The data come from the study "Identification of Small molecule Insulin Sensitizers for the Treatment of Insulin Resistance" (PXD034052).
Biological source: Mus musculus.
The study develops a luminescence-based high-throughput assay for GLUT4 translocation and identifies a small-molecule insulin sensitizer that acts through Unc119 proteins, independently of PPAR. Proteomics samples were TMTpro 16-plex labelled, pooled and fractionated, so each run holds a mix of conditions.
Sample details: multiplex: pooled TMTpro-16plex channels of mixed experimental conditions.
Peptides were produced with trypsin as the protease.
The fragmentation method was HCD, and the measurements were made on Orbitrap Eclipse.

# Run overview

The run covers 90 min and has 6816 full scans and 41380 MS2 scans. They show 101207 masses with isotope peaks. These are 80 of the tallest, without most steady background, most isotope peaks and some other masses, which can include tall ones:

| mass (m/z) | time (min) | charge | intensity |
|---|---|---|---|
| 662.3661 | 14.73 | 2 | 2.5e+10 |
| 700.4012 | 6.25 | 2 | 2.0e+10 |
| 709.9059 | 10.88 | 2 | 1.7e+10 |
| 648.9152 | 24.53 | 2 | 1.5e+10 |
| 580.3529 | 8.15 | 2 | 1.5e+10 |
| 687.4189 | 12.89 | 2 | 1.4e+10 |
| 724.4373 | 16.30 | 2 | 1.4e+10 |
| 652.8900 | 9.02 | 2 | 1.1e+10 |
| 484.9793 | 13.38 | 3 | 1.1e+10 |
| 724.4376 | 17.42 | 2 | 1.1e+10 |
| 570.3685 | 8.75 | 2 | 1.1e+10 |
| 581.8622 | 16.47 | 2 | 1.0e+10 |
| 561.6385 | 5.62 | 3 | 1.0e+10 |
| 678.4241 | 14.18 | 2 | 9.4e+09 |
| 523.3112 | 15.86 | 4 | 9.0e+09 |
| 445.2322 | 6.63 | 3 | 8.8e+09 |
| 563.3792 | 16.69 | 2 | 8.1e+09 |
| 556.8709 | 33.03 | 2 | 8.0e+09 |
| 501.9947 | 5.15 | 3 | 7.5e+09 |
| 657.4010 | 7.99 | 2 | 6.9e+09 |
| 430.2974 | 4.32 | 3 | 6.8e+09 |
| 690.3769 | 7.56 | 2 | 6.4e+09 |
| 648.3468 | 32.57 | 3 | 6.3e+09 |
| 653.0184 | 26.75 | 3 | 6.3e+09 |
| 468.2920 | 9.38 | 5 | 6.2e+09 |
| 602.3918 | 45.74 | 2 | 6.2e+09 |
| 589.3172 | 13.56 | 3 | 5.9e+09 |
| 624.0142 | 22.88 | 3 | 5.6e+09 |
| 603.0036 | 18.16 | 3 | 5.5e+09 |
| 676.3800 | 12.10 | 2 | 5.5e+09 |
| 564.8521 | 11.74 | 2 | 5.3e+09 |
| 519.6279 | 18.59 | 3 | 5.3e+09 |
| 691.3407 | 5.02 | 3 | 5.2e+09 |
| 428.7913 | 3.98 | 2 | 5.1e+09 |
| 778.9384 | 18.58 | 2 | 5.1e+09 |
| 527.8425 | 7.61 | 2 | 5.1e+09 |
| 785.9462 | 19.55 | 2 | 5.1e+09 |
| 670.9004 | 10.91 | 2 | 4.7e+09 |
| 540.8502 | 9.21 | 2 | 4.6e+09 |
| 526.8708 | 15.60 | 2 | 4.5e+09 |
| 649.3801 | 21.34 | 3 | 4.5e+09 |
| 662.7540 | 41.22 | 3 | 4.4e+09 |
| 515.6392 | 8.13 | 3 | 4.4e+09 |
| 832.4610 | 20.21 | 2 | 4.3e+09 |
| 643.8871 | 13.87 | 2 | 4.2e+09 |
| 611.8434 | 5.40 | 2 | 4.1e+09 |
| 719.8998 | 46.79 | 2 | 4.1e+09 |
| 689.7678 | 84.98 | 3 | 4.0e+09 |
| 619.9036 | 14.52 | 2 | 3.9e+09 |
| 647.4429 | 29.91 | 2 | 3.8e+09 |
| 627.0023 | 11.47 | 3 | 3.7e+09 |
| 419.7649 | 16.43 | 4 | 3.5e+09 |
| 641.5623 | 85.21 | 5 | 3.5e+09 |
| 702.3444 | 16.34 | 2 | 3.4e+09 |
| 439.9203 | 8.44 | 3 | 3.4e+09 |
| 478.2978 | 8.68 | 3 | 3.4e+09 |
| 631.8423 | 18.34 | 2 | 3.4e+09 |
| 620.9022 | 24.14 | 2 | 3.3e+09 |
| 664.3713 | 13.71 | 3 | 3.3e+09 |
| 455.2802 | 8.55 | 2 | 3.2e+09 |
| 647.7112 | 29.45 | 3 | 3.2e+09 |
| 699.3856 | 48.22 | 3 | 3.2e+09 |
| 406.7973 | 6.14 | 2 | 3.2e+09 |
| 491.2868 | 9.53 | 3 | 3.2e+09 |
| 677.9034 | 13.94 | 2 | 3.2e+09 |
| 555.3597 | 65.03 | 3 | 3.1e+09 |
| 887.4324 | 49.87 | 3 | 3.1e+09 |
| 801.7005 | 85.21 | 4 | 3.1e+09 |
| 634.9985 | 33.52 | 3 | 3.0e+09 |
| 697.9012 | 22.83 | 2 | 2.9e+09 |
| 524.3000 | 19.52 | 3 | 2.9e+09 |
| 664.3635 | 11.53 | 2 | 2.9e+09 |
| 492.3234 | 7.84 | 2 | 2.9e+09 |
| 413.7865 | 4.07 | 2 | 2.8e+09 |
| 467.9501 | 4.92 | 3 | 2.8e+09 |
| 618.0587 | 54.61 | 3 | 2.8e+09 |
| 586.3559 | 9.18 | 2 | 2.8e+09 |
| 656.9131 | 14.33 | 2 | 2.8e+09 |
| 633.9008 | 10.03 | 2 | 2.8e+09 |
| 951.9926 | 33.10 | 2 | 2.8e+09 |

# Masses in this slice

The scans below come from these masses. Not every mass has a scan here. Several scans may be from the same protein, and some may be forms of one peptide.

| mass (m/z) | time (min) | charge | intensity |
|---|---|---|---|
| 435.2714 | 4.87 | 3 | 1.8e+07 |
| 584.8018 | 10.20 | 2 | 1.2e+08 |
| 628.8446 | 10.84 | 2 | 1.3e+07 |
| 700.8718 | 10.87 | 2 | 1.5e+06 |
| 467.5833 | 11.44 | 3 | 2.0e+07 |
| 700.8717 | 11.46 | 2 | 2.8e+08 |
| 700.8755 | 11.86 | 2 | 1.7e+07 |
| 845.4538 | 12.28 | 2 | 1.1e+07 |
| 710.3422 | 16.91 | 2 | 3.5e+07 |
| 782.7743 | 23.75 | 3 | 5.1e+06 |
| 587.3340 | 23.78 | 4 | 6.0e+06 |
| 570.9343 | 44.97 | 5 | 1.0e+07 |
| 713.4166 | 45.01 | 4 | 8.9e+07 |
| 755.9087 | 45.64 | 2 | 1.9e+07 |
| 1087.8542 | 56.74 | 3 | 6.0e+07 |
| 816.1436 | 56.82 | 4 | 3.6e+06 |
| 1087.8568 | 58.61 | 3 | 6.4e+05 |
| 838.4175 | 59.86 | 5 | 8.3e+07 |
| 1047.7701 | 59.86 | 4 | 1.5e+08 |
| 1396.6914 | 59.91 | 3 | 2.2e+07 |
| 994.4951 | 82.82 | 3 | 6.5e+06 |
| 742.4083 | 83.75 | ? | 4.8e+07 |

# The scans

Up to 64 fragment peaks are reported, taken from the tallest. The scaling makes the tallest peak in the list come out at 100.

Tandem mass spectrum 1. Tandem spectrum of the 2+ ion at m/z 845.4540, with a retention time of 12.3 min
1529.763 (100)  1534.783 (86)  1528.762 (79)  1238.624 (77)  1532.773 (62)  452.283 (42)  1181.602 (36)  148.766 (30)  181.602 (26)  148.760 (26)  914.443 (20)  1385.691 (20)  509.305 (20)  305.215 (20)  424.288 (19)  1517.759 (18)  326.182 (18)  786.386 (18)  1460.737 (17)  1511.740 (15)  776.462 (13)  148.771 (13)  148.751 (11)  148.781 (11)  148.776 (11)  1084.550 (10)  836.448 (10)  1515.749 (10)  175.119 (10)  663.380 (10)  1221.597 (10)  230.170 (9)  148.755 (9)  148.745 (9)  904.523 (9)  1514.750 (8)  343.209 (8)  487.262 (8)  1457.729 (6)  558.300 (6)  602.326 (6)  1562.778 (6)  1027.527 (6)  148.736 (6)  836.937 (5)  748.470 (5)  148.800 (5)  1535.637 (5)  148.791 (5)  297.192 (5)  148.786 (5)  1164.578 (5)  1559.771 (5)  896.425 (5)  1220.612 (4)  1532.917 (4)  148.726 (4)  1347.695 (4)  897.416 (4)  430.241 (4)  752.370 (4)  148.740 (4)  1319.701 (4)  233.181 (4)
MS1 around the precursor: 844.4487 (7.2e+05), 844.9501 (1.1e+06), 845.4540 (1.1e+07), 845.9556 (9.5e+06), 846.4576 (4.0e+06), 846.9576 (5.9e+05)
Best hit: [+304.2071]-FGPGLQGGNAGSPAR
P(correct): 99%
Other candidates: none in contention
Source protein: Filamin-A (Flna, Q8BTM8)
Peaks accounted for:
175.119: y1
343.209: y3
430.241: y4
487.262: y5
558.300: y6
786.386: y9
914.443: y10
1027.527: y11
1084.550: y12
1181.602: y13
1238.624: y14
452.283: b1
509.305: b2
663.380: b4
776.462: b5
904.523: b6
1347.695: b12
326.182: y3-NH3
896.425: y10-H2O
897.416: y10-NH3
1164.578: y13-NH3
1220.612: y14-H2O
1221.597: y14-NH3
424.288: a1
748.470: a5
1319.701: a12
836.448: prec-H2O++
836.937: prec-NH3++
305.215: cleaved tag

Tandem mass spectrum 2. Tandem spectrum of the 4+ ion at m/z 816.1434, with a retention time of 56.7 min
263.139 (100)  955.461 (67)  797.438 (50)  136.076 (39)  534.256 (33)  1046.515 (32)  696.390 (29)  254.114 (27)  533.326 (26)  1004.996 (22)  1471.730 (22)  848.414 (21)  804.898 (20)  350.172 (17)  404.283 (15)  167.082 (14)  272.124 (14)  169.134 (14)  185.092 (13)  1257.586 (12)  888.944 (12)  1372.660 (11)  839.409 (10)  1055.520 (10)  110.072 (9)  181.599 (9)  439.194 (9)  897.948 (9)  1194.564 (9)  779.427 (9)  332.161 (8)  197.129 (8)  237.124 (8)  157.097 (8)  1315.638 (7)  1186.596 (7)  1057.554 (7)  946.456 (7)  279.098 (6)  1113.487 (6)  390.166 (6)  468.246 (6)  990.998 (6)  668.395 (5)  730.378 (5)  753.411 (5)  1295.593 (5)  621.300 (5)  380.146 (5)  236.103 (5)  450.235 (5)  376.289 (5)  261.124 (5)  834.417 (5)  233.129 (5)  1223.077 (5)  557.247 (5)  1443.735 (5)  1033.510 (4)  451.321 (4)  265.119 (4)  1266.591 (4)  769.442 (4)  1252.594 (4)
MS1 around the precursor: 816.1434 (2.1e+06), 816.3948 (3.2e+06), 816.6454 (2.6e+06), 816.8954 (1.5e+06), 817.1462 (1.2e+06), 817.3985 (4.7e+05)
Best hit: [+304.2071]-VEYTPYEEGVHSVDVTYDGSPVPSSPF
P(correct): 99%
Other candidates: none in contention
Source protein: Filamin-A (Flna, Q8BTM8)
Peaks accounted for:
263.139: y2
350.172: y3
534.256: y5
730.378: y7
404.283: b1
533.326: b2
696.390: b3
797.438: b4
1057.554: b6
1186.596: b7
1315.638: b8
1372.660: b9
1471.730: b10
804.898: b11++
848.414: b12++
897.948: b13++
955.461: b14++
1004.996: b15++
1055.520: b16++
1194.564: b18++
1223.077: b19++
1266.591: b20++
332.161: y3-H2O
779.427: b4-H2O
839.409: b12-H2O++
888.944: b13-H2O++
946.456: b14-H2O++
1046.515: b16-H2O++
1257.586: b20-H2O++
376.289: a1
668.395: a3
769.442: a4
1443.735: a10
157.097: int. GV
167.082: int. SP-H2O
169.134: int. PV-CO
185.092: int. SP
197.129: int. PV
233.129: int. PY-CO
237.124: int. YT-CO
254.114: int. PSS-H2O
261.124: int. PY
265.119: int. YT
272.124: int. PSS
279.098: int. YD
380.146: int. TYD
390.166: int. PYE
439.194: int. HSVD
468.246: int. PVPSS
110.072: immonium H
136.076: immonium Y

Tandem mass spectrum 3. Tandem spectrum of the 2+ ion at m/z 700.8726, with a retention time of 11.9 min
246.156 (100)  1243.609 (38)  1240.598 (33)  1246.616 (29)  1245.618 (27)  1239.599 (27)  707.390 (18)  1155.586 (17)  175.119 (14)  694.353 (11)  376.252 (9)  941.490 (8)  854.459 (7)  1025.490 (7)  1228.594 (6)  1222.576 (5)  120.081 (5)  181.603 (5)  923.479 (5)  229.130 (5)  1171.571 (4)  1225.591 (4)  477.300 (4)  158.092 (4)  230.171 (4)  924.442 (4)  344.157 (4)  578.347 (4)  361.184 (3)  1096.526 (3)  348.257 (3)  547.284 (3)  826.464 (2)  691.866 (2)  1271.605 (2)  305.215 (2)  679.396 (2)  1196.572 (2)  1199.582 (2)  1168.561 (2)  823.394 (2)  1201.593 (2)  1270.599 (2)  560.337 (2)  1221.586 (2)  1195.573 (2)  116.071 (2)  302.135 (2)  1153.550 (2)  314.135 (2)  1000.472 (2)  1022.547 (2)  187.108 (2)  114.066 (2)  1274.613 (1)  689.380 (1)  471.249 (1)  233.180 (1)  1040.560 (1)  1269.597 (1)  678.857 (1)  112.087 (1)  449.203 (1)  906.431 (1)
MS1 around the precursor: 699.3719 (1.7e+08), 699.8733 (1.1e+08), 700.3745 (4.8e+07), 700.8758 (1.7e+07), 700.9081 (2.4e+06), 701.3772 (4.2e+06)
Best hit: [+304.2071]-ATTEFSVDAR
P(correct): 99%
Other candidates: none in contention
Source protein: Filamin-A (Flna, Q8BTM8)
Peaks accounted for:
175.119: y1
246.156: y2
361.184: y3
547.284: y5
694.353: y6
823.394: y7
924.442: y8
1025.490: y9
376.252: b1
477.300: b2
578.347: b3
707.390: b4
854.459: b5
941.490: b6
1040.560: b7
1155.586: b8
158.092: y1-NH3
229.130: y2-NH3
344.157: y3-NH3
906.431: y8-H2O
560.337: b3-H2O
689.380: b4-H2O
923.479: b6-H2O
1022.547: b7-H2O
348.257: a1
679.396: a4
826.464: a5
691.866: prec-H2O++
187.108: int. SV
302.135: int. SVD
449.203: int. FSVD
112.087: immonium R-NH3
120.081: immonium F
305.215: cleaved tag

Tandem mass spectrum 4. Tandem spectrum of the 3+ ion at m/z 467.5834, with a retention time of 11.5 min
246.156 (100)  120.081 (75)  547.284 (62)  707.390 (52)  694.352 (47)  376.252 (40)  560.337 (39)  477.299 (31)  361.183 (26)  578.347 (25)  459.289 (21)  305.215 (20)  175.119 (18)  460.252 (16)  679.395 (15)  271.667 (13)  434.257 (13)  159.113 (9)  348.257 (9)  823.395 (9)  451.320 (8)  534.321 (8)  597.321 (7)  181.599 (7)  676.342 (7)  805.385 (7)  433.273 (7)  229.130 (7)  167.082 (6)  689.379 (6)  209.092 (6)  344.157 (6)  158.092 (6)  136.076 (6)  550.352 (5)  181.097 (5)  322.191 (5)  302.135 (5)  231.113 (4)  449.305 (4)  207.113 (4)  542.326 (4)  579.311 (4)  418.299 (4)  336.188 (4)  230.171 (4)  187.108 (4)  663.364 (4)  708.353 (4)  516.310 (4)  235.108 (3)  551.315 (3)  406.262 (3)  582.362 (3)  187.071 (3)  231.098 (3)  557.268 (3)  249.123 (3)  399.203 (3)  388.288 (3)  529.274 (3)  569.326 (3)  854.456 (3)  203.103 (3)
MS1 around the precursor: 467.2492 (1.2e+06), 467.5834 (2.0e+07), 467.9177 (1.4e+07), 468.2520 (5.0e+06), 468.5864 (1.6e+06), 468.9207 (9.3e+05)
Same neutral mass as scan 3, at another charge and at about the same time. Shared peaks include that scan's b4, b5, y1, y2, y3, y5, y6 and y7.
Best hit: [+304.2071]-ATTEFSVDAR
P(correct): 99%
Other candidates: none in contention
Source protein: Filamin-A (Flna, Q8BTM8)
Peaks accounted for:
175.119: y1
246.156: y2
361.183: y3
181.097: y3++
460.252: y4
547.284: y5
694.352: y6
823.395: y7
376.252: b1
477.299: b2
578.347: b3
707.390: b4
854.456: b5
158.092: y1-NH3
229.130: y2-NH3
344.157: y3-NH3
529.274: y5-H2O
676.342: y6-H2O
805.385: y7-H2O
459.289: b2-H2O
560.337: b3-H2O
689.379: b4-H2O
348.257: a1
449.305: a2
550.352: a3
679.395: a4
159.113: int. SV-CO
187.071: int. DA
187.108: int. SV
203.103: int. TT
207.113: int. FS-CO
231.098: int. TE
235.108: int. FS
302.135: int. SVD
120.081: immonium F
305.215: cleaved tag

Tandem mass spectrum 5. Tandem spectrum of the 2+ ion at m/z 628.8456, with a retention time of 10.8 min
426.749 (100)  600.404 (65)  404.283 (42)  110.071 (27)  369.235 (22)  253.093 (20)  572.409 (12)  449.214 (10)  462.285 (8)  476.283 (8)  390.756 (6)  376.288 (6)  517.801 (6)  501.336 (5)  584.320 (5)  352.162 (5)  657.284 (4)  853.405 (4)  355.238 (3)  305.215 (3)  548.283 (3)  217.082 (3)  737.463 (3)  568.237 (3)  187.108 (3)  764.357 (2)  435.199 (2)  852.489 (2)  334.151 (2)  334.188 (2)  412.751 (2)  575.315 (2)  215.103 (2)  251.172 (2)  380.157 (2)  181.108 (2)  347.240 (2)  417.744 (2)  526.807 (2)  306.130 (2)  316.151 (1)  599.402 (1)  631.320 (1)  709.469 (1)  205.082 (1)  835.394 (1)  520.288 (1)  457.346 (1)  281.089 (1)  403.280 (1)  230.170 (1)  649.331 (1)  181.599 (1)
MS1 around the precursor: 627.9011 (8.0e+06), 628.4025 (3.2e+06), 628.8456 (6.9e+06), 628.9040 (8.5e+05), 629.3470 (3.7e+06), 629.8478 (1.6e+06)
Best hit: [+304.2071]-VPVHDVTDA
P(correct): 99%
Other candidates: none in contention
Source protein: Filamin-A (Flna, Q8BTM8)
Peaks accounted for:
205.082: y2
306.130: y3
657.284: y6
853.405: y8
404.283: b1
501.336: b2
600.404: b3
737.463: b4
369.235: b4++
852.489: b5
426.749: b5++
476.283: b6++
526.807: b7++
584.320: b8++
835.394: y8-H2O
417.744: b5-H2O++
517.801: b7-H2O++
575.315: b8-H2O++
376.288: a1
572.409: a3
709.469: a4
187.108: int. DV-CO
215.103: int. DV
217.082: int. TD
253.093: int. HD
316.151: int. DVT
334.188: int. PVH
352.162: int. VHD
449.214: int. PVHD
548.283: int. PVHDV
649.331: int. PVHDVT
110.071: immonium H
305.215: cleaved tag

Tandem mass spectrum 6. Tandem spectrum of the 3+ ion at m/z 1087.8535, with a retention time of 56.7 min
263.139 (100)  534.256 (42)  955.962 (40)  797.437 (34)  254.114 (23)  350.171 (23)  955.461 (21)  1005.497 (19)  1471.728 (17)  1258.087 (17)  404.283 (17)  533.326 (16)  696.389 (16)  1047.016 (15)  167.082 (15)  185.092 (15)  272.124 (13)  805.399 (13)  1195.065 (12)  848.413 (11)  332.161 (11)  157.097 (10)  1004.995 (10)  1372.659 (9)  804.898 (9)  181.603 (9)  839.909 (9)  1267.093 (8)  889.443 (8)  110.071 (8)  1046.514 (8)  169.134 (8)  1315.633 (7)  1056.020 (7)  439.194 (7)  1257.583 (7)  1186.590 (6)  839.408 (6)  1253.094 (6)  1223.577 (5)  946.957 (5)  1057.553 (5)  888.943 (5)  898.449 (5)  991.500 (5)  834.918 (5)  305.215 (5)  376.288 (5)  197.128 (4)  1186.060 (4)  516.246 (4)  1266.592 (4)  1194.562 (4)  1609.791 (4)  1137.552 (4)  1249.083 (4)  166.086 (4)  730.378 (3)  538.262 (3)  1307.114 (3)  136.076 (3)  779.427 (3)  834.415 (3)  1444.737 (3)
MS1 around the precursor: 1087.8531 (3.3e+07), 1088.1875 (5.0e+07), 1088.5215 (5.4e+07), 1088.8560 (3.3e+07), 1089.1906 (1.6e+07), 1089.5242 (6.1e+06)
Same neutral mass as scan 2, at another charge and at about the same time. The peaks in common include that scan's b14++, b15++, b18++, b20++, y2, y3, y5 and y7.
Best hit: [+304.2071]-VEYTPYEEGVHSVDVTYDGSPVPSSPF
P(correct): 99%
Other candidates: none in contention
Source protein: Filamin-A (Flna, Q8BTM8)
Peaks accounted for:
166.086: y1
263.139: y2
350.171: y3
534.256: y5
730.378: y7
404.283: b1
533.326: b2
696.389: b3
797.437: b4
1057.553: b6
1186.590: b7
1315.633: b8
1372.659: b9
1471.728: b10
804.898: b11++
848.413: b12++
955.461: b14++
1004.995: b15++
1194.562: b18++
1266.592: b20++
332.161: y3-H2O
516.246: y5-H2O
779.427: b4-H2O
839.408: b12-H2O++
888.943: b13-H2O++
1046.514: b16-H2O++
1257.583: b20-H2O++
376.288: a1
157.097: int. GV
167.082: int. SP-H2O
169.134: int. PV-CO
185.092: int. SP
197.128: int. PV
254.114: int. PSS-H2O
272.124: int. PSS
439.194: int. HSVD
110.071: immonium H
136.076: immonium Y
305.215: cleaved tag
805.399: b11++ iso1
839.909: b12-H2O++ iso1
889.443: b13-H2O++ iso1
955.962: b14++ iso1
1005.497: b15++ iso1
1047.016: b16-H2O++ iso1
1258.087: b20-H2O++ iso1
1267.093: b20++ iso1

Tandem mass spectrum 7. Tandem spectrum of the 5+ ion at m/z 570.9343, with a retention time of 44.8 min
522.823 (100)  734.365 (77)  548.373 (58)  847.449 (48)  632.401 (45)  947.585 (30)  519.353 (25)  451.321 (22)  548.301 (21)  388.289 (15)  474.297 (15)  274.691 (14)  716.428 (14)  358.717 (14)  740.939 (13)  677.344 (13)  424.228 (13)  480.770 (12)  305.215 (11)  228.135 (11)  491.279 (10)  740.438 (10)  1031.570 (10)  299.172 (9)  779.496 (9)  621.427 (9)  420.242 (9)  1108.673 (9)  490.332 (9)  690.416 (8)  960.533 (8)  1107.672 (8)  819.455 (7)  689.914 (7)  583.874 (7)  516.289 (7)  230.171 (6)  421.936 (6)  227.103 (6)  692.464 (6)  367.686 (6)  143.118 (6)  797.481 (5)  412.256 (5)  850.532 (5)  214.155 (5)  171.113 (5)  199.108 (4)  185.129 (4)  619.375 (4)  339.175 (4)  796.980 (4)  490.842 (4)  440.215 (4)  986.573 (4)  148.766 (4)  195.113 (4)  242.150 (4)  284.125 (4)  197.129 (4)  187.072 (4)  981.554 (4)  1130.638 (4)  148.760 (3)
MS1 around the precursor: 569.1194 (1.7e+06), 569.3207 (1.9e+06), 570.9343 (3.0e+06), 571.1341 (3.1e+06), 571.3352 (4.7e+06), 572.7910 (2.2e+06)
Best hit: [+304.2071]-DAGEGLLAVQITDPEGK[+304.2071]PK[+304.2071]
P(correct): 99%
Other candidates: none in contention
Source protein: Filamin-A (Flna, Q8BTM8)
Peaks accounted for:
451.321: y1
548.373: y2
274.691: y2++
490.842: y3++
519.353: y4++
583.874: y5++
632.401: y6++
421.936: y6+++
689.914: y7++
740.438: y8++
796.980: y9++
420.242: b1
491.279: b2
548.301: b3
677.344: b4
734.365: b5
847.449: b6
960.533: b7
1031.570: b8
1130.638: b9
819.455: a6
143.118: int. GL-CO
171.113: int. GL
185.129: int. LA
187.072: int. GE
199.108: int. PE-CO
214.155: int. QI-CO
227.103: int. PE
228.135: int. VQ
242.150: int. QI
284.125: int. PEG
299.172: int. AVQ
412.256: int. LAVQ
490.332: int. GK[+304.2071]
619.375: int. EGK[+304.2071]
716.428: int. PEGK[+304.2071]
305.215: cleaved tag
690.416: y7++ iso1
740.939: y8++ iso1
797.481: y9++ iso1

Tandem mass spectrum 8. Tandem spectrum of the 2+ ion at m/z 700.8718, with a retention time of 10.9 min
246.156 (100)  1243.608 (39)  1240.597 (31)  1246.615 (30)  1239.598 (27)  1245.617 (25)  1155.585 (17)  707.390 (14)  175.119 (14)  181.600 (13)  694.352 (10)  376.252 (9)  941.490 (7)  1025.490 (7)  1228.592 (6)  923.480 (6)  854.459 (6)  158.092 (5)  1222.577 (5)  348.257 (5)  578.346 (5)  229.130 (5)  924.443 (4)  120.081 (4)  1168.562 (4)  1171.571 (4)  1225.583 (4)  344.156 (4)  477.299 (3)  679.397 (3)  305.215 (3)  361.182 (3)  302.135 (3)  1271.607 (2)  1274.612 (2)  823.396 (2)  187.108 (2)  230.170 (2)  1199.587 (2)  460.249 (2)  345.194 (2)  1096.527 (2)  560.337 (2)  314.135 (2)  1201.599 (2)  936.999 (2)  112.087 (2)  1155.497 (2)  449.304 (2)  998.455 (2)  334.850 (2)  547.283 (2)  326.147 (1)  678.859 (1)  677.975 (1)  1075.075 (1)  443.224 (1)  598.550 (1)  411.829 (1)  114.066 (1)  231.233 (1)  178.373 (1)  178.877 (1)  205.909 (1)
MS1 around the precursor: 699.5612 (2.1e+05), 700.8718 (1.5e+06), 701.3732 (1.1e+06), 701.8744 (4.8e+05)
Same neutral mass as scan 4, in a different charge state. The peaks in common include that scan's b5, y1, y2, y3, y4, y5, y6 and y7.
Best hit: [+304.2071]-ATTEFSVDAR
P(correct): 99%
Other candidates: none in contention
Source protein: Filamin-A (Flna, Q8BTM8)
Peaks accounted for:
175.119: y1
246.156: y2
361.182: y3
460.249: y4
547.283: y5
694.352: y6
823.396: y7
924.443: y8
1025.490: y9
376.252: b1
477.299: b2
578.346: b3
707.390: b4
854.459: b5
941.490: b6
1155.585: b8
158.092: y1-NH3
229.130: y2-NH3
344.156: y3-NH3
443.224: y4-NH3
560.337: b3-H2O
923.480: b6-H2O
348.257: a1
449.304: a2
679.397: a4
187.108: int. SV
302.135: int. SVD
112.087: immonium R-NH3
120.081: immonium F
305.215: cleaved tag

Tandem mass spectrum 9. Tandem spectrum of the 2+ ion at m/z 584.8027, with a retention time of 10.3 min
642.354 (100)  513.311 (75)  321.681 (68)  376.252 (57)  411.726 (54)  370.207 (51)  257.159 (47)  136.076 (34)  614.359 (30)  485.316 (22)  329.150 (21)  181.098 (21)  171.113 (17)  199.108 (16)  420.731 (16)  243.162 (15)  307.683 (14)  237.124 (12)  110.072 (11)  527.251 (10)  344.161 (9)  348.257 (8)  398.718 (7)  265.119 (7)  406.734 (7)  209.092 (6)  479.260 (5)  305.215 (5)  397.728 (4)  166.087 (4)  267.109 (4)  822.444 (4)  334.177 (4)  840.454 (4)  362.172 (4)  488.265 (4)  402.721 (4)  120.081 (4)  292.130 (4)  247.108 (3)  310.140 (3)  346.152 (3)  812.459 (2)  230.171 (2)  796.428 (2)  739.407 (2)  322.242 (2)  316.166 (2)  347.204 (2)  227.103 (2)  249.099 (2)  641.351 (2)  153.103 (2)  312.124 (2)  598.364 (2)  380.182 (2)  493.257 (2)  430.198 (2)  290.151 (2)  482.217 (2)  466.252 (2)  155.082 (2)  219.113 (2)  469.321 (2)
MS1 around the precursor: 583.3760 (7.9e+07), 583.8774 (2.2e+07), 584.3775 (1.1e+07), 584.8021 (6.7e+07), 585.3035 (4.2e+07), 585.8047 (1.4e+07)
Best hit: [+304.2071]-AHEPTYF
P(correct): 98%
Other candidates: none in contention
Source protein: Filamin-A (Flna, Q8BTM8)
Peaks accounted for:
166.087: y1
329.150: y2
430.198: y3
527.251: y4
376.252: b1
513.311: b2
642.354: b3
739.407: b4
370.207: b4++
840.454: b5
420.731: b5++
822.444: b5-H2O
411.726: b5-H2O++
493.257: b6-H2O++
348.257: a1
485.316: a2
614.359: a3
812.459: a5
171.113: int. PT-CO
181.098: int. PT-H2O
199.108: int. PT
209.092: int. EP-H2O
227.103: int. EP
237.124: int. TY-CO
247.108: int. TY-H2O
249.099: int. HE-H2O
265.119: int. TY
267.109: int. HE
344.161: int. PTY-H2O
362.172: int. PTY
110.072: immonium H
120.081: immonium F
136.076: immonium Y
305.215: cleaved tag

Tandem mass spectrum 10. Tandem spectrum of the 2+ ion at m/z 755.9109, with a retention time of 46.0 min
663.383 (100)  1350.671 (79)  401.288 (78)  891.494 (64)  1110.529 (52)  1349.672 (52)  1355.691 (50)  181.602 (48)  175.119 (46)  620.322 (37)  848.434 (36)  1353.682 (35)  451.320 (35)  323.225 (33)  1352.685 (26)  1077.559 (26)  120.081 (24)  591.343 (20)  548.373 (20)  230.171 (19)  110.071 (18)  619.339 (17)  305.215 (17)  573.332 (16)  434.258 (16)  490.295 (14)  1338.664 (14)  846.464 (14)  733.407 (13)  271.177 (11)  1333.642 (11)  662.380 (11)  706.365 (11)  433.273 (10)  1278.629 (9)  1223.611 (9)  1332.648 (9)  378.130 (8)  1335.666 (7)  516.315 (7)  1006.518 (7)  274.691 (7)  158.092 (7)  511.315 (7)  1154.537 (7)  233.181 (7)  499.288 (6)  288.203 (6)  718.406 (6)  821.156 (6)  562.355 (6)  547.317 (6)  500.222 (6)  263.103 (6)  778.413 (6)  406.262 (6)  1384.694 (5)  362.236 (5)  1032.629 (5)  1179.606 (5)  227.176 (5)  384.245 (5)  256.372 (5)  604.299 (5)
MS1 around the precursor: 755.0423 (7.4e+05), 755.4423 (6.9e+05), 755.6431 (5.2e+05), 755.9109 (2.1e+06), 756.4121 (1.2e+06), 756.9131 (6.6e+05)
Best hit: [+304.2071]-EADIDFDIIR
P(correct): 99%
Other candidates: none in contention
Source protein: Filamin-A (Flna, Q8BTM8)
Peaks accounted for:
175.119: y1
288.203: y2
401.288: y3
516.315: y4
663.383: y5
778.413: y6
891.494: y7
1006.518: y8
1077.559: y9
434.258: b1
620.322: b3
733.407: b4
848.434: b5
1110.529: b7
1223.611: b8
158.092: y1-NH3
271.177: y2-NH3
499.288: y4-NH3
406.262: a1
227.176: int. II
263.103: int. DF
378.130: int. DFD
120.081: immonium F
305.215: cleaved tag

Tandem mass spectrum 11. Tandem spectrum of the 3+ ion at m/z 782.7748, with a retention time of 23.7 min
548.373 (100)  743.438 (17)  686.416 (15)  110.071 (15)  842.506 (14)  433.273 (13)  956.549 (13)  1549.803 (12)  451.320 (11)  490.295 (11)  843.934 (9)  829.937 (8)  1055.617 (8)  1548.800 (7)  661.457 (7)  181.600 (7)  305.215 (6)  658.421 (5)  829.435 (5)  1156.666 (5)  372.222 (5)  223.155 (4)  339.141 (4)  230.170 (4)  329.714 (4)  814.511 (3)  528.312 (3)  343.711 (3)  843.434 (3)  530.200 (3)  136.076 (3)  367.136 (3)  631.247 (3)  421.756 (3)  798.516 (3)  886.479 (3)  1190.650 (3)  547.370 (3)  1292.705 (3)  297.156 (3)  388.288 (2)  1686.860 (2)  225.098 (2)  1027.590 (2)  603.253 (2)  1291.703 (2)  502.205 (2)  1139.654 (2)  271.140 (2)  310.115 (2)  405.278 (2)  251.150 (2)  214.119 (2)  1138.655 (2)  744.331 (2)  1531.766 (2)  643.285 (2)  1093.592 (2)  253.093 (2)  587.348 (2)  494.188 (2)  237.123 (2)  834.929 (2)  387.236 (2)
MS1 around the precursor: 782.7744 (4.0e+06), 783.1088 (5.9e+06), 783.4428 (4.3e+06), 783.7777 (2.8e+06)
Best hit: [+304.2071]-QGPVGVNVTYGGDHIPK[+304.2071]
P(correct): 99%
Other candidates: none in contention
Source protein: Filamin-A (Flna, Q8BTM8)
Peaks accounted for:
451.320: y1
548.373: y2
661.457: y3
798.516: y4
1027.590: y7
1190.650: y8
1291.703: y9
433.273: b1
490.295: b2
587.348: b3
686.416: b4
743.438: b5
842.506: b6
956.549: b7
1055.617: b8
1156.666: b9
1548.800: b13
843.434: b14++
1138.655: b9-H2O
1531.766: b13-NH3
405.278: a1
658.421: a4
814.511: a6
214.119: int. VN
223.155: int. HI-CO
225.098: int. DH-CO
251.150: int. HI
253.093: int. DH
271.140: int. GVN
310.115: int. GDH
367.136: int. GGDH
110.071: immonium H
136.076: immonium Y
305.215: cleaved tag
1139.654: b9-H2O iso1
1292.705: y9 iso1
1549.803: b13 iso1

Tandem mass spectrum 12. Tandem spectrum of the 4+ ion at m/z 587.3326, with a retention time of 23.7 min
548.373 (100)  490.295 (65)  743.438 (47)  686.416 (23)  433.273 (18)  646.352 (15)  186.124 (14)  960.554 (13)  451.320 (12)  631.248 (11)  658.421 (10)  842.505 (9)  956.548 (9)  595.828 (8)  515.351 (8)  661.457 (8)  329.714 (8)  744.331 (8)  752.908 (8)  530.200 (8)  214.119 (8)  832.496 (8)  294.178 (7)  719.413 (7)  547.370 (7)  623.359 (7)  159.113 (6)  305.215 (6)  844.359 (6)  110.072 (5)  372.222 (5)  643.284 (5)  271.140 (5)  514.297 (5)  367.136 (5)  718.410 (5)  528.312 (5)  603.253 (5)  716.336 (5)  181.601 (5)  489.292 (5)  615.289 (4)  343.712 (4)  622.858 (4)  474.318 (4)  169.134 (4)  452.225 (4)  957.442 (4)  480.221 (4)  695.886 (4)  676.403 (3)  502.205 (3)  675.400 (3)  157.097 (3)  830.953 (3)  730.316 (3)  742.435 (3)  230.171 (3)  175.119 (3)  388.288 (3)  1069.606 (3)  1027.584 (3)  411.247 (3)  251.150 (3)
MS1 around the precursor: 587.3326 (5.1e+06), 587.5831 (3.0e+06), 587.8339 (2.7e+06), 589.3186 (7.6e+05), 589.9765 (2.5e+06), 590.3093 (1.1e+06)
The same neutral mass as scan 11, in a different charge state and at about the same time. The peaks in common include that scan's b4, b5, b6, b7, y1, y2, y3 and y7.
Best hit: [+304.2071]-QGPVGVNVTYGGDHIPK[+304.2071]
P(correct): 99%
Other candidates: none in contention
Source protein: Filamin-A (Flna, Q8BTM8)
Peaks accounted for:
451.320: y1
548.373: y2
661.457: y3
1027.584: y7
514.297: y7++
595.828: y8++
646.352: y9++
695.886: y10++
752.908: y11++
830.953: y13++
433.273: b1
490.295: b2
686.416: b4
743.438: b5
842.505: b6
956.548: b7
658.421: a4
157.097: int. VG
186.124: int. VN-CO
214.119: int. VN
251.150: int. HI
271.140: int. GVN
367.136: int. GGDH
110.072: immonium H
305.215: cleaved tag

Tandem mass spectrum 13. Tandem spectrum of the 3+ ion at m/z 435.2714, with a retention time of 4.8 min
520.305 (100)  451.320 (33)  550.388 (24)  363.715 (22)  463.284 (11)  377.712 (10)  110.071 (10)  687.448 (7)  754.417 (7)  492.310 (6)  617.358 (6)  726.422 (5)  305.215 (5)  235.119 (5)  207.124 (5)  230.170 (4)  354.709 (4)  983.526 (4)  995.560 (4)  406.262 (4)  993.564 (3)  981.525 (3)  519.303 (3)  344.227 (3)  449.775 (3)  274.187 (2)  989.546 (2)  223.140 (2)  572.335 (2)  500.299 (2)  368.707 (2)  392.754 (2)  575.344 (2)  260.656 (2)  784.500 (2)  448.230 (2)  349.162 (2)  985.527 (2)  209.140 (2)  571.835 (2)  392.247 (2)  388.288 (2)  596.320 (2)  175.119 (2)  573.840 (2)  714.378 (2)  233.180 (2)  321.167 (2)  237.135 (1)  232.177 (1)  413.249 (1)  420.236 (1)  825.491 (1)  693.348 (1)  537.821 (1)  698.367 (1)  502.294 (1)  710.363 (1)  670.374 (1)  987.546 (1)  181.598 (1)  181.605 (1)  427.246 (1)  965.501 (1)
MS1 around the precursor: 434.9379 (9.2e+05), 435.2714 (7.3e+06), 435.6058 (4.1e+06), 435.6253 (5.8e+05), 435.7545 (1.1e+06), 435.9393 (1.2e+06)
Best hit: [+304.2071]-TGGPHVK[+304.2071]
P(correct): 99%
Other candidates: none in contention
Source protein: Filamin-A (Flna, Q8BTM8)
Peaks accounted for:
451.320: y1
550.388: y2
687.448: y3
344.227: y3++
784.500: y4
392.754: y4++
449.775: y6++
406.262: b1
463.284: b2
520.305: b3
617.358: b4
754.417: b5
377.712: b5++
427.246: b6++
502.294: b3-H2O
368.707: b5-H2O++
492.310: a3
726.422: a5
207.124: int. PH-CO
209.140: int. HV-CO
235.119: int. PH
237.135: int. HV
349.162: int. GGPH
110.071: immonium H
305.215: cleaved tag

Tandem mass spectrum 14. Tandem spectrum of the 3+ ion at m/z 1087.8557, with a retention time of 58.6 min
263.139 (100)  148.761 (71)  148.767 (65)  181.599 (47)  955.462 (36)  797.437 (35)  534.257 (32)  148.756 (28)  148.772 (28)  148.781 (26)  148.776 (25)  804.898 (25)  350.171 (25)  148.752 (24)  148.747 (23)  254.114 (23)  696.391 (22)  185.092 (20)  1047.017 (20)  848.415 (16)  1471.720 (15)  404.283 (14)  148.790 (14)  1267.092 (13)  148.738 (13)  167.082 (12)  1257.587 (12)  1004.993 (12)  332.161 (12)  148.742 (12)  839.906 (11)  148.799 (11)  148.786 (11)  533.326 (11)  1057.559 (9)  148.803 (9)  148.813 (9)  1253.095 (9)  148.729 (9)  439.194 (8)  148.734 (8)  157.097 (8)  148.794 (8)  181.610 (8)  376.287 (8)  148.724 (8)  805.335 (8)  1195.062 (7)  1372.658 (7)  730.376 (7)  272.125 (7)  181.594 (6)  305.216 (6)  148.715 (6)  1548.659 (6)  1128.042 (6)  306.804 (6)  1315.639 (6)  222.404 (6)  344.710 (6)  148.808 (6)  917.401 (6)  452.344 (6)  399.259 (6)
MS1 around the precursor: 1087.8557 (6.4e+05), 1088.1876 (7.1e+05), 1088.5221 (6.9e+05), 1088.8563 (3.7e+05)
Same neutral mass as scan 2, at another charge, but 2 min later. The peaks in common include scan 2's b11++, b12++, b14++, b15++, y2, y3, y5 and y7.
Best hit: [+304.2071]-VEYTPYEEGVHSVDVTYDGSPVPSSPF
P(correct): 99%
Other candidates: none in contention
Source protein: Filamin-A (Flna, Q8BTM8)
Peaks accounted for:
263.139: y2
350.171: y3
534.257: y5
730.376: y7
404.283: b1
533.326: b2
696.391: b3
797.437: b4
1057.559: b6
1315.639: b8
1372.658: b9
1471.720: b10
804.898: b11++
848.415: b12++
955.462: b14++
1004.993: b15++
332.161: y3-H2O
1128.042: b17-H2O++
1257.587: b20-H2O++
376.287: a1
254.114: int. PSS-H2O
272.125: int. PSS
439.194: int. HSVD
305.216: cleaved tag

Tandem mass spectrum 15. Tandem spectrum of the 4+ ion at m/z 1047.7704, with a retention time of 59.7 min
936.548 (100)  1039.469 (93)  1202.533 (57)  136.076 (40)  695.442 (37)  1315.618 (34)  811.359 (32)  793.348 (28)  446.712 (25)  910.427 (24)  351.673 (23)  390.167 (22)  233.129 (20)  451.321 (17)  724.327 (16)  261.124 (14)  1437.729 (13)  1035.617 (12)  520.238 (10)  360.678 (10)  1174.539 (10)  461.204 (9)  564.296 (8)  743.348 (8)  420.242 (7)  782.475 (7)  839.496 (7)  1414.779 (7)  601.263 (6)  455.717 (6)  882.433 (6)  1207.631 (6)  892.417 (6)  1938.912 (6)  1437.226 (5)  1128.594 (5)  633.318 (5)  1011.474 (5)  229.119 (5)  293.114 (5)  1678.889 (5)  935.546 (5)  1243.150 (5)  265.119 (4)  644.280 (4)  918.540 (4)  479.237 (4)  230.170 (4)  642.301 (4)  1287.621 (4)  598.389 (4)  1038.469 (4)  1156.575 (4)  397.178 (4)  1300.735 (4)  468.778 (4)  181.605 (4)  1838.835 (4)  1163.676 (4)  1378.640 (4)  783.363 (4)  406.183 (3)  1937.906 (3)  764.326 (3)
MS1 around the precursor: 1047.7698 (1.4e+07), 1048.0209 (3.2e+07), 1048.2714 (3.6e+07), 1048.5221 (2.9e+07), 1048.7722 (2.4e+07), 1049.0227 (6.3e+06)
Best hit: [+304.2071]-DGSC[+57.0215]SVEYIPYEAGTYSLNVTYGGHQVPGSPFK[+304.2071]
P(correct): 99%
Other candidates: none in contention
Source protein: Filamin-A (Flna, Q8BTM8)
Peaks accounted for:
451.321: y1
598.389: y2
695.442: y3
782.475: y4
839.496: y5
936.548: y6
468.778: y6++
1035.617: y7
1163.676: y8
1300.735: y9
1414.779: y11
1678.889: y13
1437.226: y24++
420.242: b1
564.296: b3
724.327: b4
811.359: b5
910.427: b6
1039.469: b7
1202.533: b8
1315.618: b9
918.540: y6-H2O
793.348: b5-H2O
892.417: b6-H2O
783.363: a5
882.433: a6
1011.474: a7
1174.539: a8
1287.621: a9
229.119: int. VE
233.129: int. PY-CO
261.124: int. PY
265.119: int. TY
293.114: int. EY
390.167: int. PYE
461.204: int. PYEA
136.076: immonium Y
1437.729: y24++ iso1

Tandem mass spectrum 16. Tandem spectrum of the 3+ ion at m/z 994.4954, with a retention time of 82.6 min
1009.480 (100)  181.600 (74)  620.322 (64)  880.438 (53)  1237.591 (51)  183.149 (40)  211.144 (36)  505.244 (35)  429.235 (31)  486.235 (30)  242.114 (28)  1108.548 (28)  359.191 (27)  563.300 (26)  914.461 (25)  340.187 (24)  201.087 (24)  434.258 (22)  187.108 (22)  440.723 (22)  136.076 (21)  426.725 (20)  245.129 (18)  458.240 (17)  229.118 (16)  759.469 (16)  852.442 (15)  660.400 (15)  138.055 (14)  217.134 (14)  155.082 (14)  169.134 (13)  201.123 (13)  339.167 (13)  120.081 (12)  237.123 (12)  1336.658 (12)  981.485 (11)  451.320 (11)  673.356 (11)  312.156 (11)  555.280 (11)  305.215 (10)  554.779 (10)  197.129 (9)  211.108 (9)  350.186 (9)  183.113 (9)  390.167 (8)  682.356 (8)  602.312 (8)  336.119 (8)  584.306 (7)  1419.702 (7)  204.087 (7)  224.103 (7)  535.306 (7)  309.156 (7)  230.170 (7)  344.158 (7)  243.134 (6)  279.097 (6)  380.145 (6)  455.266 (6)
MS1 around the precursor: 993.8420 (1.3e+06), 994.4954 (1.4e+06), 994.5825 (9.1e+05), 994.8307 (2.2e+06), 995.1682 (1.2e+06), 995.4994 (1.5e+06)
Best hit: [+304.2071]-EEGPYEVEVTYDGVPVPGSPFPLEA
P(correct): 90%
Other candidates: none in contention
Source protein: Filamin-A (Flna, Q8BTM8)
Peaks accounted for:
429.235: y4
673.356: y6
914.461: y9
434.258: b1
563.300: b2
620.322: b3
880.438: b5
1009.480: b6
1108.548: b7
1237.591: b8
1336.658: b9
201.087: y2-H2O
602.312: b3-H2O
1419.702: b10-H2O
535.306: a2
852.442: a5
981.485: a6
155.082: int. GP
169.134: int. VP-CO
183.113: int. VT-H2O
183.149: int. PL-CO
197.129: int. VP
201.123: int. VT
211.108: int. EV-H2O
211.144: int. PL
217.134: int. PF-CO
224.103: int. PGS-H2O
229.118: int. EV
242.114: int. PGS
243.134: int. LE
245.129: int. PF
279.097: int. YD
336.119: int. YDG
339.167: int. PGSP
340.187: int. PLE
380.145: int. TYD
390.167: int. PYE
455.266: int. PFPL
486.235: int. PGSPF
584.306: int. PFPLE
120.081: immonium F
136.076: immonium Y
305.215: cleaved tag

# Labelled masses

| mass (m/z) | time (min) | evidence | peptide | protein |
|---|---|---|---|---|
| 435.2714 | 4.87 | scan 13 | [+304.2071]-TGGPHVK[+304.2071] | Flna |
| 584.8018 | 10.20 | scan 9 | [+304.2071]-AHEPTYF | Flna |
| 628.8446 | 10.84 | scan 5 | [+304.2071]-VPVHDVTDA | Flna |
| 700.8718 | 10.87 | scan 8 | [+304.2071]-ATTEFSVDAR | Flna |
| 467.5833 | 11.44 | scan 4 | [+304.2071]-ATTEFSVDAR | Flna |
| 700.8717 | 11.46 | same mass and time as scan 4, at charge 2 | [+304.2071]-ATTEFSVDAR | Flna |
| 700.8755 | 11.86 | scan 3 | [+304.2071]-ATTEFSVDAR | Flna |
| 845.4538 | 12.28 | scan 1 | [+304.2071]-FGPGLQGGNAGSPAR | Flna |
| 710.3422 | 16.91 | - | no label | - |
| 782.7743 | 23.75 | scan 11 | [+304.2071]-QGPVGVNVTYGGDHIPK[+304.2071] | Flna |
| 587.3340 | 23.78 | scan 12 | [+304.2071]-QGPVGVNVTYGGDHIPK[+304.2071] | Flna |
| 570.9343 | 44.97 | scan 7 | [+304.2071]-DAGEGLLAVQITDPEGK[+304.2071]PK[+304.2071] | Flna |
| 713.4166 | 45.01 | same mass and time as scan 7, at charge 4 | [+304.2071]-DAGEGLLAVQITDPEGK[+304.2071]PK[+304.2071] | Flna |
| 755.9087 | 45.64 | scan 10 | [+304.2071]-EADIDFDIIR | Flna |
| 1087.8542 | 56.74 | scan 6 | [+304.2071]-VEYTPYEEGVHSVDVTYDGSPVPSSPF | Flna |
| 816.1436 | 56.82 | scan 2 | [+304.2071]-VEYTPYEEGVHSVDVTYDGSPVPSSPF | Flna |
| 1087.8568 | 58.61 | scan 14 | [+304.2071]-VEYTPYEEGVHSVDVTYDGSPVPSSPF | Flna |
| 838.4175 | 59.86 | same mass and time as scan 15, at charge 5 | [+304.2071]-DGSC[+57.0215]SVEYIPYEAGTYSLNVTYGGHQVPGSPFK[+304.2071] | Flna |
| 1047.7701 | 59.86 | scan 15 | [+304.2071]-DGSC[+57.0215]SVEYIPYEAGTYSLNVTYGGHQVPGSPFK[+304.2071] | Flna |
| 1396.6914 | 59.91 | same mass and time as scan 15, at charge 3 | [+304.2071]-DGSC[+57.0215]SVEYIPYEAGTYSLNVTYGGHQVPGSPFK[+304.2071] | Flna |
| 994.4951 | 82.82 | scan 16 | [+304.2071]-EEGPYEVEVTYDGVPVPGSPFPLEA | Flna |
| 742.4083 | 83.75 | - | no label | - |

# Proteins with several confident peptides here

- Scans 1, 2, 3, 4, 5, 6, 7, 8, 9, 10, 11, 12, 13, 14, 15 and 16: 11 peptides of Filamin-A (Flna, Q8BTM8). These scans cover residues 786-792, 819-828, 942-958, 1037-1061, 1073-1087, 1274-1283, 1288-1294, 1319-1345, 1407-1448 and 1574-1592 of its 2647 residues.